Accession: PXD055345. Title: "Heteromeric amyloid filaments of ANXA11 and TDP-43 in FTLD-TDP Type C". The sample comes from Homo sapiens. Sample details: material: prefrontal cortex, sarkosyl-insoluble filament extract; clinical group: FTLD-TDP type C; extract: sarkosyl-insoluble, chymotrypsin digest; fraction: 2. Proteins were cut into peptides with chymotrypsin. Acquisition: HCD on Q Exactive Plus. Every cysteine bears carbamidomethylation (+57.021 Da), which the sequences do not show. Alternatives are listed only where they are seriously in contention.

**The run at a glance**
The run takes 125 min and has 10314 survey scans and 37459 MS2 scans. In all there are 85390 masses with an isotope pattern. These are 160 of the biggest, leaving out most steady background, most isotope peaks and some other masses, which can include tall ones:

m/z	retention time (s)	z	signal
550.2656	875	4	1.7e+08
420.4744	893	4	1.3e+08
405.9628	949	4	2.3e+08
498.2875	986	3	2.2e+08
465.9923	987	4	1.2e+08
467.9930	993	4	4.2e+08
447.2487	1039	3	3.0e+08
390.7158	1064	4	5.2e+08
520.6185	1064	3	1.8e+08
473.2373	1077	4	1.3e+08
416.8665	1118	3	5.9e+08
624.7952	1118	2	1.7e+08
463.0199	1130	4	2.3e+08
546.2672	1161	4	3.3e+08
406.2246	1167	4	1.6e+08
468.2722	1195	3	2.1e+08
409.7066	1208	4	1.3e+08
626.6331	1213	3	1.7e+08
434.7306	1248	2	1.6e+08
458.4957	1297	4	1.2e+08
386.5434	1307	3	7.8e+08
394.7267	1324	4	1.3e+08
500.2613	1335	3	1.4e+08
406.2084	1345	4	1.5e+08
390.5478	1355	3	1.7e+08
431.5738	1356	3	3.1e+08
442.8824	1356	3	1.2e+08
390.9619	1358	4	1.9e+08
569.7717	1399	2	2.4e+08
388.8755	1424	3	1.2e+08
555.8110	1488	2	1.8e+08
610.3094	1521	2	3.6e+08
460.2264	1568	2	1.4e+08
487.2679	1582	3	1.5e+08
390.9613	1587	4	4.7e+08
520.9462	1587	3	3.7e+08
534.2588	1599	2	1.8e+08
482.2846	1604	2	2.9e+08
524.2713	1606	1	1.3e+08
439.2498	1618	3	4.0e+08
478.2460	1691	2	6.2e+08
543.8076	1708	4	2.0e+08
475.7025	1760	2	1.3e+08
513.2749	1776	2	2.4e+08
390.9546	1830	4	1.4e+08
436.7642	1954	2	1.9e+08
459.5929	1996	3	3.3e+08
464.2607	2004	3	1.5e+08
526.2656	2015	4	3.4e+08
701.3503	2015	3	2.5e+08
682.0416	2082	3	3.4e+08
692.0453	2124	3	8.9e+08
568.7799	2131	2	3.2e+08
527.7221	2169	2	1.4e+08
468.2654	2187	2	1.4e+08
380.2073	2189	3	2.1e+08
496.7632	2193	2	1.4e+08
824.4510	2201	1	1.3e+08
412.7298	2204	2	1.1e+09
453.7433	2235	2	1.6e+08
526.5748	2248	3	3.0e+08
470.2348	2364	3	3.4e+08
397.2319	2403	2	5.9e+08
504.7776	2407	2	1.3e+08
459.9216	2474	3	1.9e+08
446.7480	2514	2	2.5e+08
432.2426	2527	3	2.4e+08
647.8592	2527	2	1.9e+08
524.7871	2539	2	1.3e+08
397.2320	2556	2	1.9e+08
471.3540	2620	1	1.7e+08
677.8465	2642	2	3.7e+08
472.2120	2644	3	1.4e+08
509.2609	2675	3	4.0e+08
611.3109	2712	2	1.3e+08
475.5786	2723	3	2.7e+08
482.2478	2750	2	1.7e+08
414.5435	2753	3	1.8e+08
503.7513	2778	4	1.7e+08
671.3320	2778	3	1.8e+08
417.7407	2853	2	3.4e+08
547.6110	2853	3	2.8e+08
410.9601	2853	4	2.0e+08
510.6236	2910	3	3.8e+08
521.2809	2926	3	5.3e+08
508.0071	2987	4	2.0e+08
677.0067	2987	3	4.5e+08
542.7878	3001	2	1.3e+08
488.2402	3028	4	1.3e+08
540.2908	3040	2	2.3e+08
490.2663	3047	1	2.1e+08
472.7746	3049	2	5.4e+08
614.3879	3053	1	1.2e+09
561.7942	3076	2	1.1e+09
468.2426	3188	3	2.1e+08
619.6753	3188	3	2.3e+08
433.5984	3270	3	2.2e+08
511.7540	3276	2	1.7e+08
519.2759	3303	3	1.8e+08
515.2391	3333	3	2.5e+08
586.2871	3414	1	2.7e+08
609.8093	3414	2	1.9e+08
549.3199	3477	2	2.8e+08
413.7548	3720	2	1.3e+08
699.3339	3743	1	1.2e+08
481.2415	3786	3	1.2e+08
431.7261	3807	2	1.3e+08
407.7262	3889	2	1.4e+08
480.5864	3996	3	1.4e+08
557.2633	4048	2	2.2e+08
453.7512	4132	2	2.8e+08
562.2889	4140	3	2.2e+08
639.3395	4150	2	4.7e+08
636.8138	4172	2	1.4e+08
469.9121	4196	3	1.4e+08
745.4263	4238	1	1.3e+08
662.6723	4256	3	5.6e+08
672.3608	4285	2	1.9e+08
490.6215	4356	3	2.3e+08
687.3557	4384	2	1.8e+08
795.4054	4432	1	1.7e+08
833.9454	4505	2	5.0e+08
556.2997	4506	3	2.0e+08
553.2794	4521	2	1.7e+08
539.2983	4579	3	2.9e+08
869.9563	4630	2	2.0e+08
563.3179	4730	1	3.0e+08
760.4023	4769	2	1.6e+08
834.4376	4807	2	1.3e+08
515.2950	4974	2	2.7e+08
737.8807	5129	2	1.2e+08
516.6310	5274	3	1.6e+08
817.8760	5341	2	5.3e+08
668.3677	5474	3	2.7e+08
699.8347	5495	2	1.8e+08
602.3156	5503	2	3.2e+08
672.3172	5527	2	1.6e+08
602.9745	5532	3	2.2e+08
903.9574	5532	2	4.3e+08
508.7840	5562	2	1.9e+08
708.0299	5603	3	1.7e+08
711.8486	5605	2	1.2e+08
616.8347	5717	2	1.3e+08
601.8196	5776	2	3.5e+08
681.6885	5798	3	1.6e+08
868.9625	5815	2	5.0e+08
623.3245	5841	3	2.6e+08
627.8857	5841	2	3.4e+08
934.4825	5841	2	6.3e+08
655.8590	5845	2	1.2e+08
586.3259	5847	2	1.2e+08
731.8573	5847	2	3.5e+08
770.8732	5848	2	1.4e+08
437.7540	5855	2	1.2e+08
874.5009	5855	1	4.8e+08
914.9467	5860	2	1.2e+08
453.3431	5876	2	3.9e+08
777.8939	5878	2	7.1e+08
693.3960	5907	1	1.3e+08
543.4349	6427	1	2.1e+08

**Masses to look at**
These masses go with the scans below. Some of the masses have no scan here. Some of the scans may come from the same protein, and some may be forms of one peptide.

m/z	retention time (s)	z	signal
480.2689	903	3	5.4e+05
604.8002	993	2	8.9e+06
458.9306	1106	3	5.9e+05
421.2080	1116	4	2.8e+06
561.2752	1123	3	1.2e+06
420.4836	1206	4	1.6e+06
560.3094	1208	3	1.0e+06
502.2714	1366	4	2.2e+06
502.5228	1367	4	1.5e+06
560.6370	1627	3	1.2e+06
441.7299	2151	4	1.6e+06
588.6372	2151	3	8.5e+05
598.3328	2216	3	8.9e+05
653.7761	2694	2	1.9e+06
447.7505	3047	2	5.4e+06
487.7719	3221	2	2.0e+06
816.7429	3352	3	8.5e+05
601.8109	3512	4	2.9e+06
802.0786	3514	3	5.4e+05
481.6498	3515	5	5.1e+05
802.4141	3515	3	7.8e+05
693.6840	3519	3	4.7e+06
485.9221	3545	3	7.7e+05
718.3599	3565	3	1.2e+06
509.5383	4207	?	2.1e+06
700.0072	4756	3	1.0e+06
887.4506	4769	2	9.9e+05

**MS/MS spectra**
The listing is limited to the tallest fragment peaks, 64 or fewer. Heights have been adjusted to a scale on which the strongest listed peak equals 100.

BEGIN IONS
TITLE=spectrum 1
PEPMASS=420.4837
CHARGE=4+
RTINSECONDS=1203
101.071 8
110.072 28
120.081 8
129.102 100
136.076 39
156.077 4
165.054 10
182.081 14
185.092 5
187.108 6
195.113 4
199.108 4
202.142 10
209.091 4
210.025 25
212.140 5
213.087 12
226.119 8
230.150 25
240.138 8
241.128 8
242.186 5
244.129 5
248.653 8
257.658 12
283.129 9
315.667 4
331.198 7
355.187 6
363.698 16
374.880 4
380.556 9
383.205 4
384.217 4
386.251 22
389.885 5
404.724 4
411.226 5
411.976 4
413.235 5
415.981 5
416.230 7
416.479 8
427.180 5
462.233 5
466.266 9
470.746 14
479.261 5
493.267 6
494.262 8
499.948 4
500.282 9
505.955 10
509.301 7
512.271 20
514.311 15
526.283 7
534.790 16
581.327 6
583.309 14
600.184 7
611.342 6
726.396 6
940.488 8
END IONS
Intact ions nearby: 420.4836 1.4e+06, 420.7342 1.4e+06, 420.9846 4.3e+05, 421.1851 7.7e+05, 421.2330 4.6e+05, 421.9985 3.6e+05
What it could be:
#1 TRKQPDVDKVTKTY (prob. 99%)
Source protein: Dystonin (DST, Q03001)
Ions assigned: [(101.071, "immonium Q"), (136.076, "immonium Y"), (182.081, "y(1)"), (185.092, "internal-PD-CO"), (212.140, "internal-TK-H2O"), (213.087, "internal-PD"), (226.119, "internal-QP"), (230.150, "internal-TK"), (241.128, "b(2)-NH3"), (244.129, "internal-DK"), (248.653, "b(4)-H2O++"), (257.658, "b(4)++"), (283.129, "y(2)"), (331.198, "internal-TKT"), (355.187, "b(6)-NH3++"), (363.698, "b(6)++"), (386.251, "b(3)"), (389.885, "b(10)+++"), (404.724, "b(7)-NH3++"), (411.226, "y(3)"), (413.235, "b(7)++"), (415.981, "parent-H2O++++"), (416.230, "parent-NH3++++"), (416.479, "parent-NH3++++ isotope"), (427.180, "internal-PDVD"), (462.233, "b(8)-NH3++"), (466.266, "b(12)+++"), (470.746, "b(8)++"), (494.262, "y(4)-H2O"), (499.948, "b(13)+++"), (512.271, "y(4)"), (514.311, "b(4)"), (526.283, "b(9)-NH3++"), (534.790, "b(9)++"), (583.309, "y(10)++"), (611.342, "y(5)"), (726.396, "b(6)"), (940.488, "b(8)")]

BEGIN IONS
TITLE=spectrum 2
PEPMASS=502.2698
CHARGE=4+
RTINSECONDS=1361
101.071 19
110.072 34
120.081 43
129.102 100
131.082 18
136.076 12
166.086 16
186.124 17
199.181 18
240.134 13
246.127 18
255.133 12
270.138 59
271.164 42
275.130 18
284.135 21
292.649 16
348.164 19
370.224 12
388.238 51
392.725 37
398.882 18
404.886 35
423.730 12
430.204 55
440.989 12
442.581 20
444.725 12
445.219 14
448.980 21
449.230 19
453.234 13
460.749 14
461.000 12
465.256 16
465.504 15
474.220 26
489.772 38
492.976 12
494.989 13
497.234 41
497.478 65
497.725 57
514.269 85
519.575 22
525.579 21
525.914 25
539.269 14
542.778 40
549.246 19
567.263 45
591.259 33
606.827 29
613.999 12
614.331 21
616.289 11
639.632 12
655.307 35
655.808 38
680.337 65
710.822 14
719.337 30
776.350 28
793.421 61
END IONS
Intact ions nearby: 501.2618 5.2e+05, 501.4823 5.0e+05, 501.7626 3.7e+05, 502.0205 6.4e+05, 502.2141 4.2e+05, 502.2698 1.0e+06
What it could be:
#1 RRIDKDQDGKITRQEF at M+1 (prob. 90%)
Source protein: Dystonin (DST, Q03001) (or a close relative)
Ions assigned: [(101.071, "immonium Q"), (120.081, "immonium F"), (166.086, "y(1)"), (271.164, "b(4)++"), (392.725, "b(6)++"), (404.886, "b(10)+++"), (442.581, "b(11)+++"), (489.772, "y(8)++"), (514.269, "b(8)++"), (542.778, "b(9)++"), (606.827, "b(10)++"), (613.999, "b(15)+++"), (614.331, "b(15)+++ isotope"), (680.337, "y(5)"), (793.421, "y(6)")]

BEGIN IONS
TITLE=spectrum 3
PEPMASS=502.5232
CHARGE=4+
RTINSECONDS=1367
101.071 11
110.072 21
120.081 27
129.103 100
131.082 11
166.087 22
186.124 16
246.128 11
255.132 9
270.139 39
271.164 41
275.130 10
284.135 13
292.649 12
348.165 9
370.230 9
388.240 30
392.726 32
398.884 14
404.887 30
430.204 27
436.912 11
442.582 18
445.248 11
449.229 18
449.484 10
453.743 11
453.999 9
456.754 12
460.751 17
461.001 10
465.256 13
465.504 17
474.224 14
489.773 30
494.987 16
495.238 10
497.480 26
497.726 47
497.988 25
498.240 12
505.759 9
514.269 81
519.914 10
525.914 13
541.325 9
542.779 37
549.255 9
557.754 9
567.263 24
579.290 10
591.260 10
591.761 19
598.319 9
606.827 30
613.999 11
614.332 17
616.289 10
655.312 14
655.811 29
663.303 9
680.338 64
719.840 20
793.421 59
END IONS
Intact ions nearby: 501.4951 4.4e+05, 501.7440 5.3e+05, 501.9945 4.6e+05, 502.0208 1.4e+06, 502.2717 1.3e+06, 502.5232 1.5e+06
What it could be:
#1 RRIDKDQDGKITRQEF at M+2 (prob. 99%)
Source protein: Dystonin (DST, Q03001) (or a close relative)
Ions assigned: [(101.071, "immonium Q"), (120.081, "immonium F"), (166.087, "y(1)"), (186.124, "internal-GK"), (271.164, "b(4)++"), (392.726, "b(6)++"), (404.887, "b(10)+++"), (442.582, "b(11)+++"), (456.754, "b(7)++"), (489.773, "y(8)++"), (505.759, "b(8)-NH3++"), (514.269, "b(8)++"), (541.325, "b(4)"), (542.779, "b(9)++"), (579.290, "y(4)"), (598.319, "b(10)-NH3++"), (606.827, "b(10)++"), (613.999, "b(15)+++"), (614.332, "b(15)+++ isotope"), (680.338, "y(5)"), (793.421, "y(6)")]

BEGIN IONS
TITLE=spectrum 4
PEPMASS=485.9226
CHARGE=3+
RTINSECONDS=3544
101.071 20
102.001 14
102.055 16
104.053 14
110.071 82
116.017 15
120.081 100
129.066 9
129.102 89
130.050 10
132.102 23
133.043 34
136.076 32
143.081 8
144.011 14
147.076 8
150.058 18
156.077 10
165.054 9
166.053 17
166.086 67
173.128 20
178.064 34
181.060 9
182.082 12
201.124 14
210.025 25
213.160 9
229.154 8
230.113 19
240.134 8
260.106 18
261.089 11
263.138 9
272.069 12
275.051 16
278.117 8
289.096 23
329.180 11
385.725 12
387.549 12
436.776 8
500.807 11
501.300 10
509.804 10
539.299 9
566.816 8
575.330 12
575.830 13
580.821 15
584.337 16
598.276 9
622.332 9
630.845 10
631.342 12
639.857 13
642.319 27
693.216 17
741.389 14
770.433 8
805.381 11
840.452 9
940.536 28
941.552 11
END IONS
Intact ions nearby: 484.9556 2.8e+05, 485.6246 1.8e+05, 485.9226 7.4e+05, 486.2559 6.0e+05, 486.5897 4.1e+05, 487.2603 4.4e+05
What it could be:
#1 CQVIRVIAHTQM (prob. 99%)
Source protein: Large ribosomal subunit protein uL3 (RPL3, P39023)
Ions assigned: [(101.071, "immonium Q"), (104.053, "immonium M"), (110.071, "immonium H"), (133.043, "a(1)"), (150.058, "y(1)"), (260.106, "y(2)-H2O"), (261.089, "y(2)-NH3"), (272.069, "b(2)-NH3"), (278.117, "y(2)"), (289.096, "b(2)"), (329.180, "b(5)++"), (539.299, "b(9)++"), (575.330, "y(10)-H2O++"), (575.830, "y(10)-H2O++ isotope"), (580.821, "b(10)-H2O++"), (584.337, "y(10)++"), (639.857, "y(11)-NH3++"), (940.536, "b(8)")]

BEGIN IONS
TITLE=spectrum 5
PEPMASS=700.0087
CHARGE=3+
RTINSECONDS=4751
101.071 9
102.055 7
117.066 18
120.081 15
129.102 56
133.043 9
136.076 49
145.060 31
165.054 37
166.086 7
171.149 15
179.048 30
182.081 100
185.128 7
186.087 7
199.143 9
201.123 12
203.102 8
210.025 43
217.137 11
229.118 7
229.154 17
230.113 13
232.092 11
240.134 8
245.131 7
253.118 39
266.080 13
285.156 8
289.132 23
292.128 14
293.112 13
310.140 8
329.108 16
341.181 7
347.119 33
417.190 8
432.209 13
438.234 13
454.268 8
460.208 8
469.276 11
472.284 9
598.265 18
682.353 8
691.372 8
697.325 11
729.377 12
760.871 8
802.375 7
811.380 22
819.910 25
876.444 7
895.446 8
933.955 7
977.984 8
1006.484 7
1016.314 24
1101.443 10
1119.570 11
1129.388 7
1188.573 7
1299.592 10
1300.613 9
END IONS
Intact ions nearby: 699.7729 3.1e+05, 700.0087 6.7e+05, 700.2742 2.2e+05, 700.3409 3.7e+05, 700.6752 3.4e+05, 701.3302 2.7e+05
What it could be:
#1 SGSDITQLEKEVNVCKQY (prob. 99%)
Source protein: Dystonin (DST, Q03001)
Ions assigned: [(101.071, "immonium Q"), (102.055, "immonium E"), (117.066, "a(2)"), (133.043, "immonium C(cam)"), (136.076, "immonium Y"), (145.060, "b(2)"), (182.081, "y(1)"), (232.092, "b(3)"), (292.128, "y(2)-H2O"), (293.112, "y(2)-NH3"), (310.140, "y(2)"), (329.108, "b(4)-H2O"), (347.119, "b(4)"), (417.190, "internal-CKQ"), (432.209, "a(5)"), (438.234, "y(3)"), (460.208, "b(5)"), (598.265, "y(4)"), (760.871, "y(12)-NH3++"), (811.380, "y(6)"), (819.910, "y(13)++"), (1188.573, "b(11)")]

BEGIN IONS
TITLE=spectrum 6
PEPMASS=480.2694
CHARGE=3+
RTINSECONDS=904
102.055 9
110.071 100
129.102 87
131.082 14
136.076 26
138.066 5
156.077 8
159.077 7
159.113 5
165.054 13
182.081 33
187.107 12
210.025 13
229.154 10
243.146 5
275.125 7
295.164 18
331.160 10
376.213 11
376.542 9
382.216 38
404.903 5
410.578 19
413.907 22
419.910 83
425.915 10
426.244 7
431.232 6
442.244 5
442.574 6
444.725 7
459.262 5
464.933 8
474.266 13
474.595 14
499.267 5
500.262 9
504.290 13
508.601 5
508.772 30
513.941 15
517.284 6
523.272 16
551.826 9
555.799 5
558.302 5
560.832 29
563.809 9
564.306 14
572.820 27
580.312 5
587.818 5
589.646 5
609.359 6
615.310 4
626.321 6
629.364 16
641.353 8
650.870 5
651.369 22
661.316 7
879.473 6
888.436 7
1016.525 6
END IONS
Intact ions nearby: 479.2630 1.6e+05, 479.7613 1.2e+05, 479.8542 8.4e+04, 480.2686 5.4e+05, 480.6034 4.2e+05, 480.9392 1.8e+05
What it could be:
#1 HHRTEINKKIY (prob. 99%)
Source protein: Large ribosomal subunit protein uL3 (RPL3, P39023)
Ions assigned: [(102.055, "immonium E"), (110.071, "immonium H"), (136.076, "immonium Y"), (138.066, "b(2)++"), (182.081, "y(1)"), (243.146, "internal-NK"), (275.125, "b(2)"), (295.164, "y(2)"), (331.160, "b(5)++"), (444.725, "b(7)++"), (474.266, "parent-H2O+++"), (474.595, "parent-NH3+++"), (500.262, "b(8)-NH3++"), (508.772, "b(8)++"), (563.809, "b(9)-H2O++"), (564.306, "b(9)-NH3++"), (572.820, "b(9)++"), (629.364, "b(10)++"), (651.369, "y(10)++"), (661.316, "b(5)"), (888.436, "b(7)")]

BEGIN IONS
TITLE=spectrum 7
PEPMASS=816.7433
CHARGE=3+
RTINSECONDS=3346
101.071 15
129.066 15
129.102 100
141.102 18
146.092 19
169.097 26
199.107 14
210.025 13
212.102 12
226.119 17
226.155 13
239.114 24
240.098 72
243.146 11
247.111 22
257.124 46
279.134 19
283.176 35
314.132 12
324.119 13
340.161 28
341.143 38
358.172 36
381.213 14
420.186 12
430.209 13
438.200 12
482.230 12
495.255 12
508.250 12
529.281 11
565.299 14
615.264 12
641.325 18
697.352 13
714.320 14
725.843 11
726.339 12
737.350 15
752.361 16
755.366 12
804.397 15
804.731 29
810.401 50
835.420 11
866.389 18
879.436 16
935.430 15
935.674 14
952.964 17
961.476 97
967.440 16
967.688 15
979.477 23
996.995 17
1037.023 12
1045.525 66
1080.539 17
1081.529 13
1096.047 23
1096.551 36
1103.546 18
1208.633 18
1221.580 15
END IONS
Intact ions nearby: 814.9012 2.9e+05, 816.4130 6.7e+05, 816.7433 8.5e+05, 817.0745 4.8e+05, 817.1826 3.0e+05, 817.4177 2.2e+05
What it could be:
#1 QQTPAPTDTEAVKTQVEQNKSF at M+1 (prob. 90%)
Source protein: Dystonin (DST, Q03001)
Ions assigned: [(101.071, "a(1)"), (141.102, "internal-PA-CO"), (169.097, "internal-PA"), (199.107, "internal-TP"), (239.114, "b(2)-H2O"), (240.098, "b(2)-NH3"), (243.146, "internal-NK"), (257.124, "b(2)"), (314.132, "internal-PTD"), (340.161, "b(3)-H2O"), (341.143, "b(3)-NH3"), (358.172, "b(3)"), (381.213, "y(3)"), (438.200, "b(4)-NH3"), (495.255, "y(4)"), (508.250, "b(5)-H2O"), (615.264, "internal-PTDTEA"), (697.352, "y(19)+++"), (752.361, "y(6)"), (810.401, "parent-H2O+++"), (952.964, "y(17)-NH3++"), (961.476, "y(17)++"), (979.477, "y(8)"), (996.995, "y(18)++"), (1045.525, "y(19)++"), (1080.539, "y(9)"), (1096.047, "y(20)++"), (1096.551, "y(20)++ isotope"), (1208.633, "y(10)"), (1221.580, "b(12)-H2O")]

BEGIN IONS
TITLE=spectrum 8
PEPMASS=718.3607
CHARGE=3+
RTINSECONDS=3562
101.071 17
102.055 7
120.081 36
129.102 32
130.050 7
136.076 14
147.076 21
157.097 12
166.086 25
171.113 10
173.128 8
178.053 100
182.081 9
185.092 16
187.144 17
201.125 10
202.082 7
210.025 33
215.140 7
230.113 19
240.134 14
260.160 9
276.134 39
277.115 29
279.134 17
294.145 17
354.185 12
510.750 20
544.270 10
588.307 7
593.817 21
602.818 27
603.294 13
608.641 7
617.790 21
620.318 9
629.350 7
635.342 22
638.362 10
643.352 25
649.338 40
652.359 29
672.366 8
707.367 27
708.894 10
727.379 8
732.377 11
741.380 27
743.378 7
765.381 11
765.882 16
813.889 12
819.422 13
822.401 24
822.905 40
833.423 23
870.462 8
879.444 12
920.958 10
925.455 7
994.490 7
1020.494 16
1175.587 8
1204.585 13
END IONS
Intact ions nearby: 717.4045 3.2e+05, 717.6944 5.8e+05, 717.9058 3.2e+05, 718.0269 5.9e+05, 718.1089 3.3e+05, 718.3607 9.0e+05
What it could be:
#1 TIDRQQKLEESSNNLTQF at M+2 (prob. 65%)
#2 TIDRQQKLEESSNN[Deamidated]LTQF at M+1 (prob. 10%)
#3 TIDRQQ[Deamidated]KLEESSNNLTQF at M+1 (prob. 5%)
#4 TIDRQ[Deamidated]QKLEESSNNLTQF at M+1 (prob. 5%)
#5 other (prob. 15%)
The 1 Da shift has two readings: isotope or deamidation.
Source protein: Dystonin (DST, Q03001)
Ions assigned for the first candidate: [(101.071, "immonium Q"), (102.055, "immonium E"), (120.081, "immonium F"), (166.086, "y(1)"), (187.144, "a(2)"), (215.140, "b(2)"), (276.134, "y(2)-H2O"), (277.115, "y(2)-NH3"), (294.145, "y(2)"), (765.381, "b(13)++"), (765.882, "b(13)++ isotope"), (813.889, "b(14)-NH3++"), (822.401, "b(14)++"), (822.905, "b(14)++ isotope"), (920.958, "b(16)-NH3++")]

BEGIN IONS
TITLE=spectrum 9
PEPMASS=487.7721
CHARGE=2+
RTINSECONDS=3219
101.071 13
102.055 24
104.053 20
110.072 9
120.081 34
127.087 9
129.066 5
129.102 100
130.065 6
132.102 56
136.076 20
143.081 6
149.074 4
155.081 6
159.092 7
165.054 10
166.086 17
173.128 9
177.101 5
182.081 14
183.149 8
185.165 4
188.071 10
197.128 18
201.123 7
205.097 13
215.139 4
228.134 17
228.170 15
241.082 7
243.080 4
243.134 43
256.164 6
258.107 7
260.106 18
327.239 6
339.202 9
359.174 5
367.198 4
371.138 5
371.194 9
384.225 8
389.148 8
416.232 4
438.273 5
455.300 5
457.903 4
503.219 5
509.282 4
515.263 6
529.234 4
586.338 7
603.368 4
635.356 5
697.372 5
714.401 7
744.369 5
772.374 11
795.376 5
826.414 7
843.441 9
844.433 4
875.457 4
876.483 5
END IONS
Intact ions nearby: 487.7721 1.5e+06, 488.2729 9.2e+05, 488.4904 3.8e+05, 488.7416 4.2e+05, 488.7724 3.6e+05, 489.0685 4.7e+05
What it could be:
#1 VKVQMQEL (prob. 98%)
Source protein: Dystonin (DST, Q03001)
Ions assigned: [(101.071, "immonium Q"), (102.055, "immonium E"), (104.053, "immonium M"), (132.102, "y(1)"), (228.170, "b(2)"), (243.134, "y(2)-H2O"), (327.239, "b(3)"), (359.174, "internal-VQM"), (371.138, "internal-MQE-H2O"), (371.194, "y(3)-H2O"), (389.148, "internal-MQE"), (438.273, "b(4)-NH3"), (455.300, "b(4)"), (503.219, "y(4)-NH3"), (586.338, "b(5)"), (697.372, "b(6)-NH3"), (714.401, "b(6)"), (826.414, "b(7)-NH3"), (843.441, "b(7)"), (875.457, "y(7)")]

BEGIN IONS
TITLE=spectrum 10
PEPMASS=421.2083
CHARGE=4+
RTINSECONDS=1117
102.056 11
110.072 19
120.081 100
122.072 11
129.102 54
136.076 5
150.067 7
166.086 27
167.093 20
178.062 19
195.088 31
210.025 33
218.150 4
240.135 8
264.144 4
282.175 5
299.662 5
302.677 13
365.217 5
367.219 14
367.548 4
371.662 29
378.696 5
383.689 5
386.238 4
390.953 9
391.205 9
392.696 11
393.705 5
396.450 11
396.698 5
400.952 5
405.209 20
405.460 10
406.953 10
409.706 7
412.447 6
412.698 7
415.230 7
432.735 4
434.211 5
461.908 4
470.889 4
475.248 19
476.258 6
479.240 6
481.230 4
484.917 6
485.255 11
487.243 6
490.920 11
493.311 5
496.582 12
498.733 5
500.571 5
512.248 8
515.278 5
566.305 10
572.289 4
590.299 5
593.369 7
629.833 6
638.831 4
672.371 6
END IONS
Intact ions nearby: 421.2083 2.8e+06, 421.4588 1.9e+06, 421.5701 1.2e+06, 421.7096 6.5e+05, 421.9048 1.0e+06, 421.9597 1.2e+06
What it could be:
#1 GHGRFQTM[Oxidation]EEKKAF (prob. 90%)
Source protein: Large ribosomal subunit protein uL3 (RPL3, P39023)
Ions assigned: [(102.056, "immonium E"), (110.072, "immonium H"), (120.081, "immonium F"), (166.086, "y(1)"), (167.093, "a(2)"), (195.088, "b(2)"), (302.677, "y(5)-H2O++"), (365.217, "y(3)"), (383.689, "b(7)-H2O++"), (386.238, "internal-EKK"), (392.696, "b(7)++"), (405.209, "parent-CH4SO++++"), (405.460, "parent-CH4SO++++ isotope"), (406.953, "y(13)++++"), (493.311, "y(4)"), (496.582, "y(12)+++")]

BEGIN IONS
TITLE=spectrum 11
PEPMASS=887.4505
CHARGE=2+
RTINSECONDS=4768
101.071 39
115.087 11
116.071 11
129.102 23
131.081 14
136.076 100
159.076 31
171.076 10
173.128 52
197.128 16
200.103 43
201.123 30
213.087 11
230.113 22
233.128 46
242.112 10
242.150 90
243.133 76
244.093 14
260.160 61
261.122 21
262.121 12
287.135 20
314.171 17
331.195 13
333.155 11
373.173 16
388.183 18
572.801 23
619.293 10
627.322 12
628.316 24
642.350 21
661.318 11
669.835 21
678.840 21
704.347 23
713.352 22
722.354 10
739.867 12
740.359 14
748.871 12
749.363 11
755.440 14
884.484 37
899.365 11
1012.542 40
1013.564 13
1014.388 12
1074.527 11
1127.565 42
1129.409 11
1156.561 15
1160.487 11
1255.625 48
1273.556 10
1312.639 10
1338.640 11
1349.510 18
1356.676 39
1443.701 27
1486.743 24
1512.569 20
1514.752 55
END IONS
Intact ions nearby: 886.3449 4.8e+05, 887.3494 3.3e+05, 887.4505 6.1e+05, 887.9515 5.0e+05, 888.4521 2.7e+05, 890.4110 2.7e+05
What it could be:
#1 SLGDIRLEQDQTSAQL (prob. 99%)
Source protein: Dystonin (DST, Q03001)
Ions assigned: [(101.071, "immonium Q"), (131.081, "internal-SA-CO"), (159.076, "internal-SA"), (173.128, "a(2)"), (200.103, "internal-AQ"), (201.123, "b(2)"), (230.113, "internal-QT"), (242.150, "y(2)-H2O"), (243.133, "y(2)-NH3"), (244.093, "internal-QD"), (260.160, "y(2)"), (287.135, "internal-SAQ"), (314.171, "y(3)-NH3"), (331.195, "y(3)"), (373.173, "b(4)"), (388.183, "internal-QTSA"), (628.316, "b(11)++"), (642.350, "b(6)"), (669.835, "b(12)-H2O++"), (678.840, "b(12)++"), (713.352, "b(13)-H2O++"), (722.354, "b(13)++"), (748.871, "b(14)-H2O++"), (749.363, "b(14)-NH3++"), (755.440, "b(7)"), (884.484, "b(8)"), (1012.542, "b(9)"), (1127.565, "b(10)"), (1255.625, "b(11)"), (1356.676, "b(12)"), (1443.701, "b(13)"), (1486.743, "a(14)"), (1514.752, "b(14)")]

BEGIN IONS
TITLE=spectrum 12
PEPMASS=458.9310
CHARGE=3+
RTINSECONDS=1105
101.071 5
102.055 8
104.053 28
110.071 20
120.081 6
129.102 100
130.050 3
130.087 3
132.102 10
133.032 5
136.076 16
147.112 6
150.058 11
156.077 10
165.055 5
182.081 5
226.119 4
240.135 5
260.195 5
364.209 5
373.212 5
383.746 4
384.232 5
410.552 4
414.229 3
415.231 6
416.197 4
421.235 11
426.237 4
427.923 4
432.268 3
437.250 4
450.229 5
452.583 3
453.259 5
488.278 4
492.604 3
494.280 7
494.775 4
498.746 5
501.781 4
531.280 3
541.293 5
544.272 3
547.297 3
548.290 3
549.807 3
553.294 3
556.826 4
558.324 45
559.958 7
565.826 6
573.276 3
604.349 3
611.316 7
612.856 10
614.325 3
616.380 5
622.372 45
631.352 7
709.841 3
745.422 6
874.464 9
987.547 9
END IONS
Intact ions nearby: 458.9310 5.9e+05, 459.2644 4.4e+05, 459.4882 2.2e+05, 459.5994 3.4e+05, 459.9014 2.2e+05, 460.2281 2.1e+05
What it could be:
#1 MKKLEEKRAEL (prob. 99%)
Source protein: Dystonin (DST, Q03001)
Ions assigned: [(102.055, "immonium E"), (104.053, "immonium M"), (132.102, "y(1)"), (364.209, "y(6)-H2O++"), (373.212, "y(6)++"), (453.259, "parent-NH3+++"), (488.278, "y(4)"), (494.280, "y(8)++"), (549.807, "y(9)-NH3++"), (558.324, "y(9)++"), (616.380, "y(5)"), (622.372, "y(10)++"), (745.422, "y(6)"), (874.464, "y(7)"), (987.547, "y(8)")]

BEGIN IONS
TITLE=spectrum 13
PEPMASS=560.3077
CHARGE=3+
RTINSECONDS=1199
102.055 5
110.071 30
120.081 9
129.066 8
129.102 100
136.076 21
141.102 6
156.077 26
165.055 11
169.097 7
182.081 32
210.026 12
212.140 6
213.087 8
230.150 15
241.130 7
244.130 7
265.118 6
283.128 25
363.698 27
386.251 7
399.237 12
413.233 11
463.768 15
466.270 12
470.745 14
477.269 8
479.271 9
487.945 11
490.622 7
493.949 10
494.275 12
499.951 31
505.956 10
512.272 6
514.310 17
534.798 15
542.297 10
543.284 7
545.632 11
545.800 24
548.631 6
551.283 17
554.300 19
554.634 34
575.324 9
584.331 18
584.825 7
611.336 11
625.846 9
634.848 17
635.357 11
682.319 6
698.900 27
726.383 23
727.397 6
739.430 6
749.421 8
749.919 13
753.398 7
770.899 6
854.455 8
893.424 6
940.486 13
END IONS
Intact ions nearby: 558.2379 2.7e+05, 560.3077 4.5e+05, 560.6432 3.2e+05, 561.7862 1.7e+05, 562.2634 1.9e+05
The same neutral mass as scan 1, at another charge and at about the same time. Shared peaks include that scan's b(7)++, b(8), b(8)++, b(9)++, y(1), y(2), y(4) and y(5).
What it could be:
#1 TRKQPDVDKVTKTY (prob. 99%)
Source protein: Dystonin (DST, Q03001)
Ions assigned: [(136.076, "immonium Y"), (182.081, "y(1)"), (212.140, "internal-TK-H2O"), (213.087, "internal-PD"), (230.150, "internal-TK"), (241.130, "b(2)-NH3"), (244.130, "internal-DK"), (265.118, "y(2)-H2O"), (283.128, "y(2)"), (363.698, "b(6)++"), (386.251, "b(3)"), (413.233, "b(7)++"), (470.745, "b(8)++"), (477.269, "y(8)++"), (512.272, "y(4)"), (514.310, "b(4)"), (534.798, "b(9)++"), (554.300, "parent-H2O+++"), (554.634, "parent-NH3+++"), (575.324, "b(10)-H2O++"), (584.331, "b(10)++"), (611.336, "y(5)"), (625.846, "b(11)-H2O++"), (634.848, "b(11)++"), (698.900, "b(12)++"), (726.383, "b(6)"), (739.430, "y(6)"), (749.421, "b(13)++"), (749.919, "b(13)++ isotope"), (854.455, "y(7)"), (940.486, "b(8)")]

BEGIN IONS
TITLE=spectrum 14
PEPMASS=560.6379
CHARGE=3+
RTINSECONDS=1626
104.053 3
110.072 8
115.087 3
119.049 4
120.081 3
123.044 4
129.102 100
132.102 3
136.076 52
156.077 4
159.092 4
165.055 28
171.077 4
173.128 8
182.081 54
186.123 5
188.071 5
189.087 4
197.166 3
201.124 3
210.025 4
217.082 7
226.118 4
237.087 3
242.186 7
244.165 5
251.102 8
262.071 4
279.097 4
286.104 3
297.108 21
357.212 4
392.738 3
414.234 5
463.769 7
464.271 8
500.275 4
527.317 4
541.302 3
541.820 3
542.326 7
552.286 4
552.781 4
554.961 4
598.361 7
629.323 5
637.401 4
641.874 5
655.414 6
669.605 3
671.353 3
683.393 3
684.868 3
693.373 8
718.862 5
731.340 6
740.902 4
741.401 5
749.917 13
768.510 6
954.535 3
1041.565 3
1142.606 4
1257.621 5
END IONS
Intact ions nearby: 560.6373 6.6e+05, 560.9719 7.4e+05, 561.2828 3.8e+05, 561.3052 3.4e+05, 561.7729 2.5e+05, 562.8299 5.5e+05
What it could be:
#1 IKDGKLIKNNASTDY (prob. 98%)
Source protein: Large ribosomal subunit protein uL3 (RPL3, P39023)
Ions assigned: [(136.076, "immonium Y"), (182.081, "y(1)"), (242.186, "b(2)"), (279.097, "y(2)-H2O"), (297.108, "y(2)"), (357.212, "b(3)"), (414.234, "b(4)"), (542.326, "b(5)"), (554.961, "parent-NH3+++"), (598.361, "b(11)++"), (637.401, "b(6)-H2O"), (641.874, "b(12)++"), (655.414, "b(6)"), (683.393, "b(13)-H2O++"), (740.902, "b(14)-H2O++"), (741.401, "b(14)-NH3++"), (749.917, "b(14)++")]

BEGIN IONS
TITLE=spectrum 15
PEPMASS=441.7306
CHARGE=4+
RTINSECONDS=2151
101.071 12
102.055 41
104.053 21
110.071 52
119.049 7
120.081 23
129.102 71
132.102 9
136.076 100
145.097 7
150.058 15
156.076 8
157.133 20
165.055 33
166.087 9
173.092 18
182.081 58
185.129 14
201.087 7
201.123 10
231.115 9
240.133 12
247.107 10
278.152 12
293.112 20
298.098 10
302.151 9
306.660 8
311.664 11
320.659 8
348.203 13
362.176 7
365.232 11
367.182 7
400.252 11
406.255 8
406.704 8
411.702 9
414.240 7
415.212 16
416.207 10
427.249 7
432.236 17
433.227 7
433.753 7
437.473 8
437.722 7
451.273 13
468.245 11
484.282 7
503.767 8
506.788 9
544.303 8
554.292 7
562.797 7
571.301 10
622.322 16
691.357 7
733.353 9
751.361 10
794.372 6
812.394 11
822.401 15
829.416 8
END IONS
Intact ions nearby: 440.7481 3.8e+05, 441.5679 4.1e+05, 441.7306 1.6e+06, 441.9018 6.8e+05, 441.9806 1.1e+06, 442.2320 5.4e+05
What it could be:
#1 KVHYETALAESEKKM (prob. 99%)
Source protein: Dystonin (DST, Q03001)
Ions assigned: [(102.055, "immonium E"), (104.053, "immonium M"), (110.071, "immonium H"), (136.076, "immonium Y"), (145.097, "internal-TA-CO"), (150.058, "y(1)"), (157.133, "internal-AL-CO"), (173.092, "internal-TA"), (185.129, "internal-AL"), (201.087, "internal-AE"), (278.152, "y(2)"), (293.112, "internal-YE"), (311.664, "y(5)++"), (320.659, "b(5)-NH3++"), (348.203, "b(3)-NH3"), (365.232, "b(3)"), (367.182, "y(6)-H2O++"), (406.255, "y(3)"), (406.704, "b(7)-NH3++"), (411.702, "y(7)++"), (415.212, "b(7)++"), (437.473, "parent-NH3++++"), (437.722, "parent-NH3++++ isotope"), (468.245, "y(8)++"), (503.767, "y(9)++"), (554.292, "y(10)++"), (562.797, "b(10)-H2O++"), (622.322, "y(5)"), (733.353, "y(6)-H2O"), (751.361, "y(6)"), (812.394, "b(7)-NH3"), (822.401, "y(7)"), (829.416, "b(7)")]

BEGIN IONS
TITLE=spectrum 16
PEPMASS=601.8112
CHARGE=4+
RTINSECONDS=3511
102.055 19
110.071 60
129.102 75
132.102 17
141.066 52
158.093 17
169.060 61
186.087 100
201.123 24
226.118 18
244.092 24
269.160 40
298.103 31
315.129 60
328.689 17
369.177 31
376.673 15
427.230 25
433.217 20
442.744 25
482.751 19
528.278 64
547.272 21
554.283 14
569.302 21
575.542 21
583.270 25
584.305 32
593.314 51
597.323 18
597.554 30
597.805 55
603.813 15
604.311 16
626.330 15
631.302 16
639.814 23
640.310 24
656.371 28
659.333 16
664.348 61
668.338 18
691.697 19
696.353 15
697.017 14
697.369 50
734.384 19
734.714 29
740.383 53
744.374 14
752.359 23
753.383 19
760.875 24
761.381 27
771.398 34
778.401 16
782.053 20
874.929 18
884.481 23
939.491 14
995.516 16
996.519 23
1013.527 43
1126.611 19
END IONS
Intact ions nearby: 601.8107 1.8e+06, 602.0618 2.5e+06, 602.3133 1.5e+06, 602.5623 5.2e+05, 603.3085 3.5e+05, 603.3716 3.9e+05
What it could be:
#1 ANEVNSHREQIIELDKTGTHL (prob. 99%)
Source protein: Dystonin (DST, Q03001)
Ions assigned: [(102.055, "immonium E"), (110.071, "immonium H"), (132.102, "y(1)"), (158.093, "a(2)"), (169.060, "b(2)-NH3"), (186.087, "b(2)"), (244.092, "internal-NE"), (269.160, "y(2)"), (298.103, "b(3)-NH3"), (315.129, "b(3)"), (328.689, "y(6)++"), (376.673, "b(7)++"), (427.230, "y(4)"), (442.744, "y(8)++"), (528.278, "y(5)"), (583.270, "b(10)++"), (597.323, "y(15)+++"), (597.554, "parent-NH3++++"), (597.805, "parent-NH3++++ isotope"), (631.302, "b(11)-NH3++"), (639.814, "b(11)++"), (640.310, "b(11)++ isotope"), (656.371, "y(6)"), (664.348, "y(17)+++"), (696.353, "b(12)++"), (697.369, "y(18)+++"), (740.383, "y(19)+++"), (752.359, "b(13)-NH3++"), (753.383, "y(7)-H2O"), (760.875, "b(13)++"), (761.381, "b(13)++ isotope"), (771.398, "y(7)"), (778.401, "y(20)+++"), (874.929, "b(15)++"), (884.481, "y(8)"), (995.516, "y(9)-H2O"), (1013.527, "y(9)"), (1126.611, "y(10)")]

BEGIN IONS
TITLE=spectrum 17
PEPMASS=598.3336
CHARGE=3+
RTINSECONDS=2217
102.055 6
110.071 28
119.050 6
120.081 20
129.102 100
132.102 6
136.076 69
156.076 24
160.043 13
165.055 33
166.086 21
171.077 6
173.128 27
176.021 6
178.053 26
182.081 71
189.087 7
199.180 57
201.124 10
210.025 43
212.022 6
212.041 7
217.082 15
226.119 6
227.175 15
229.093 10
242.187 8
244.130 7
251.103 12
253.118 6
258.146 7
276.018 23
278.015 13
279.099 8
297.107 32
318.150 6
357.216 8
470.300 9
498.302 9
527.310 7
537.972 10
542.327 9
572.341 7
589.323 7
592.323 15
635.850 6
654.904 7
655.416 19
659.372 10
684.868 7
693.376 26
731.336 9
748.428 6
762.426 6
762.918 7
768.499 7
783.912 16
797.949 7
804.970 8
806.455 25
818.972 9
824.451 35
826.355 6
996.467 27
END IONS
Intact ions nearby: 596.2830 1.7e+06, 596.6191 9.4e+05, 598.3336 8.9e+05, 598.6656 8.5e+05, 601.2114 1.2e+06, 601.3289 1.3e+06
Relative to scan 14, this peptide measures about 113.09 Da heavier. Shared peaks include scan 14's y(1) and y(2). Shifted by that mass, divided by the ion's charge: that scan's b(3) to 470.300 (b(4) here), b(4) to 527.310 (b(5) here), b(5) to 655.416 (b(6) here), b(6) to 768.499 (b(7) here), b(11)++ to 654.904 (b(12)++ here).
What it could be:
#1 LIKDGKLIKNNASTDY (prob. 99%)
Source protein: Large ribosomal subunit protein uL3 (RPL3, P39023)
Ions assigned: [(136.076, "immonium Y"), (182.081, "y(1)"), (199.180, "a(2)"), (227.175, "b(2)"), (279.099, "y(2)-H2O"), (297.107, "y(2)"), (357.216, "internal-IKD"), (470.300, "b(4)"), (527.310, "b(5)"), (592.323, "parent-H2O+++"), (654.904, "b(12)++"), (655.416, "b(6)"), (768.499, "b(7)"), (783.912, "y(14)++"), (797.949, "b(15)-NH3++"), (806.455, "b(15)++")]

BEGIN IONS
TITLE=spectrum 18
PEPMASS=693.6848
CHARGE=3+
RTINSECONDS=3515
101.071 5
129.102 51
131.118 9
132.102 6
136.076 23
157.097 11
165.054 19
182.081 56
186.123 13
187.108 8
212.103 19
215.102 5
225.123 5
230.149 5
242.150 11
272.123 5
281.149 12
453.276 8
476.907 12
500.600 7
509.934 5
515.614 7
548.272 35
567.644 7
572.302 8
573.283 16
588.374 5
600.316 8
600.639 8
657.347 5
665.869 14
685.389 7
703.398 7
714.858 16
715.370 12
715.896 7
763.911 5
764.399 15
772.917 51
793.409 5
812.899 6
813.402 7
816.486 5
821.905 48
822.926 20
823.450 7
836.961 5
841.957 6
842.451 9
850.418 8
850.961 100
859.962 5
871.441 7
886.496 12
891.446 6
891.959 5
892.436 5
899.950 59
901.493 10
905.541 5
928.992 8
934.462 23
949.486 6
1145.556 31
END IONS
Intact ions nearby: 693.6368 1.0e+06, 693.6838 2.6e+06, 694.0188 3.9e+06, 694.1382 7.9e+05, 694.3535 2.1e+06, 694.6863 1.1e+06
What it could be:
#1 ARGPRAKVS[Phospho]PVNDVDVGVY (prob. 90%)
Source protein: Charged multivesicular body protein 7 (CHMP7, Q8WUX9)
Ions assigned: [(129.102, "internal-VG-CO"), (136.076, "immonium Y"), (157.097, "internal-VG"), (182.081, "y(1)"), (187.108, "internal-DV-CO"), (215.102, "internal-DV"), (272.123, "internal-DVG"), (281.149, "y(2)"), (453.276, "b(9)-H3PO4++"), (657.347, "b(12)++"), (665.869, "b(13)-H3PO4++"), (714.858, "b(13)++"), (764.399, "b(14)++"), (772.917, "b(15)-H3PO4++"), (812.899, "b(15)-H2O++"), (813.402, "b(15)-H2O++ isotope"), (821.905, "b(15)++"), (850.961, "b(17)-H3PO4++"), (871.441, "b(16)++"), (899.950, "b(17)++"), (905.541, "b(9)-H3PO4"), (949.486, "b(18)++"), (1145.556, "y(11)-H3PO4")]

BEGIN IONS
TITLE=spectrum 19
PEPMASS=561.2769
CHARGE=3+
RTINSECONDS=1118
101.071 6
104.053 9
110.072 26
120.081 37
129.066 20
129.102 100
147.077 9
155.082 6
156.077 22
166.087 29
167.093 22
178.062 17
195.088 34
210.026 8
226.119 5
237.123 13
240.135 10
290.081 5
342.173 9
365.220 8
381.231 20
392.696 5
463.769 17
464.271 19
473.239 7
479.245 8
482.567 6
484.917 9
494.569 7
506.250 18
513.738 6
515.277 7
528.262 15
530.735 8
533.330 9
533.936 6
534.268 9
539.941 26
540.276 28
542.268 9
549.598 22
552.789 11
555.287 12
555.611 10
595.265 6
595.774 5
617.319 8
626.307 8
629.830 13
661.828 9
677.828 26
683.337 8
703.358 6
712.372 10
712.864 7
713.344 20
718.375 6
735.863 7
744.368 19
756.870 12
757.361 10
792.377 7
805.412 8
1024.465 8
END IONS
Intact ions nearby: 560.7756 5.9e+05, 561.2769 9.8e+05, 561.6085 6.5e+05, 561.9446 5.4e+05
The same neutral mass as scan 10, at another charge and at about the same time. Recurring here: that scan's b(2), b(7)++, y(1) and y(3).
What it could be:
#1 GHGRFQTM[Oxidation]EEKKAF (prob. 99%)
Source protein: Large ribosomal subunit protein uL3 (RPL3, P39023)
Ions assigned: [(101.071, "immonium Q"), (104.053, "immonium M"), (110.072, "immonium H"), (120.081, "immonium F"), (166.087, "y(1)"), (167.093, "a(2)"), (195.088, "b(2)"), (237.123, "y(2)"), (342.173, "b(6)++"), (365.220, "y(3)"), (392.696, "b(7)++"), (530.735, "b(9)++"), (539.941, "parent-CH4SO+++"), (540.276, "parent-CH4SO+++ isotope"), (542.268, "y(13)+++"), (555.287, "b(5)"), (595.265, "b(10)++"), (683.337, "b(6)"), (712.372, "y(12)-CH4SO++"), (735.863, "y(12)-NH3++"), (744.368, "y(12)++")]

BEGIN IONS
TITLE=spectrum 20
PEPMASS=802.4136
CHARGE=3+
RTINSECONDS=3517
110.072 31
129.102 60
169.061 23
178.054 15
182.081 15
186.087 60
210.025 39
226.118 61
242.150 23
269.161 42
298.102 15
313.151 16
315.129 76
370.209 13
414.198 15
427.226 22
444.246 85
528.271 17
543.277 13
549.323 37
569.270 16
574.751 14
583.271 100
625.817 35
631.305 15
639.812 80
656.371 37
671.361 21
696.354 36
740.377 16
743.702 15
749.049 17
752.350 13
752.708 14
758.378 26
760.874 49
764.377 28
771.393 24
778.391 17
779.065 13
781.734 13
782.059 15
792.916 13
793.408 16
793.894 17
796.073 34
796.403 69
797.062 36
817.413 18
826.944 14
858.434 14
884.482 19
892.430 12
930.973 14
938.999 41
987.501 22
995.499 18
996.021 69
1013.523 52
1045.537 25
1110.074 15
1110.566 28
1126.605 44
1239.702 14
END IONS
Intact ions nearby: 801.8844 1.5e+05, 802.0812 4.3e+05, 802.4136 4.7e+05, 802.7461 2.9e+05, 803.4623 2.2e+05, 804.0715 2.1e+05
What it could be:
#1 ANEVNSHREQIIELDKTGTHL at M+1 (prob. 99%)
Source protein: Dystonin (DST, Q03001)
Ions assigned: [(110.072, "immonium H"), (169.061, "b(2)-NH3"), (186.087, "b(2)"), (242.150, "internal-QI"), (269.161, "y(2)"), (298.102, "b(3)-NH3"), (315.129, "b(3)"), (370.209, "y(3)"), (414.198, "b(4)"), (427.226, "y(4)"), (528.271, "y(5)"), (574.751, "b(10)-NH3++"), (583.271, "b(10)++"), (631.305, "b(11)-NH3++"), (639.812, "b(11)++"), (656.371, "y(6)"), (696.354, "b(12)++"), (740.377, "y(13)-NH3++"), (760.874, "b(13)++"), (771.393, "y(7)"), (796.073, "parent-H2O+++"), (796.403, "parent-NH3+++"), (817.413, "b(14)++"), (826.944, "y(14)++"), (884.482, "y(8)"), (938.999, "y(16)++"), (987.501, "y(17)-NH3++"), (996.021, "y(17)++"), (1013.523, "y(9)"), (1110.074, "y(19)++"), (1126.605, "y(10)"), (1239.702, "y(11)")]

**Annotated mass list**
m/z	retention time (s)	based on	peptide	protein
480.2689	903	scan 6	HHRTEINKKIY	RPL3
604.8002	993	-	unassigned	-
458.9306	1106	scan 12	MKKLEEKRAEL	DST
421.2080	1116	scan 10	GHGRFQTM[Oxidation]EEKKAF	RPL3
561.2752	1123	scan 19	GHGRFQTM[Oxidation]EEKKAF	RPL3
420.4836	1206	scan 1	TRKQPDVDKVTKTY	DST
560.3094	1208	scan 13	TRKQPDVDKVTKTY	DST
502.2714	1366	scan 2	RRIDKDQDGKITRQEF at M+1	DST (or a close relative)
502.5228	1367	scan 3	RRIDKDQDGKITRQEF at M+2	DST (or a close relative)
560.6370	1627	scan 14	IKDGKLIKNNASTDY	RPL3
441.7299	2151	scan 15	KVHYETALAESEKKM	DST
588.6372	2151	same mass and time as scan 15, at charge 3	KVHYETALAESEKKM	DST
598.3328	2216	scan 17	LIKDGKLIKNNASTDY	RPL3
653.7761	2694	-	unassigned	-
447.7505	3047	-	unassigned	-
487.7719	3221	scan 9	VKVQMQEL	DST
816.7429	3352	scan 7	QQTPAPTDTEAVKTQVEQNKSF at M+1	DST
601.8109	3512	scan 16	ANEVNSHREQIIELDKTGTHL	DST
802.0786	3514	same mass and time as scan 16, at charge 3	ANEVNSHREQIIELDKTGTHL	DST
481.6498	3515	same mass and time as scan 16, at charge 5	ANEVNSHREQIIELDKTGTHL	DST
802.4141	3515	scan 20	ANEVNSHREQIIELDKTGTHL at M+1	DST
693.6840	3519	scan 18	ARGPRAKVS[Phospho]PVNDVDVGVY	CHMP7
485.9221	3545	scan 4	CQVIRVIAHTQM	RPL3
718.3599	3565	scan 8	TIDRQQKLEESSNNLTQF at M+2 (uncertain)	DST
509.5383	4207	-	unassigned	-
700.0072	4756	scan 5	SGSDITQLEKEVNVCKQY	DST
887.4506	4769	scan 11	SLGDIRLEQDQTSAQL	DST

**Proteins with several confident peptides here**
- Scans 1, 2, 3, 5, 7, 8, 9, 11, 12, 13, 15, 16 and 20: 10 peptides of Dystonin (DST, Q03001). These scans cover residues 1030-1047, 3901-3915, 4540-4561, 4613-4630, 5853-5868, 6642-6662, 6892-6899, 6969-6979, 7084-7097 and 7207-7222 of its 7570 residues. 1 of the peptides could also come from a close relative.
- Scans 4, 6, 10, 14, 17 and 19: 5 peptides of Large ribosomal subunit protein uL3 (RPL3, P39023). These scans cover residues 157-168, 275-285, 292-307 and 375-388 of its 403 residues.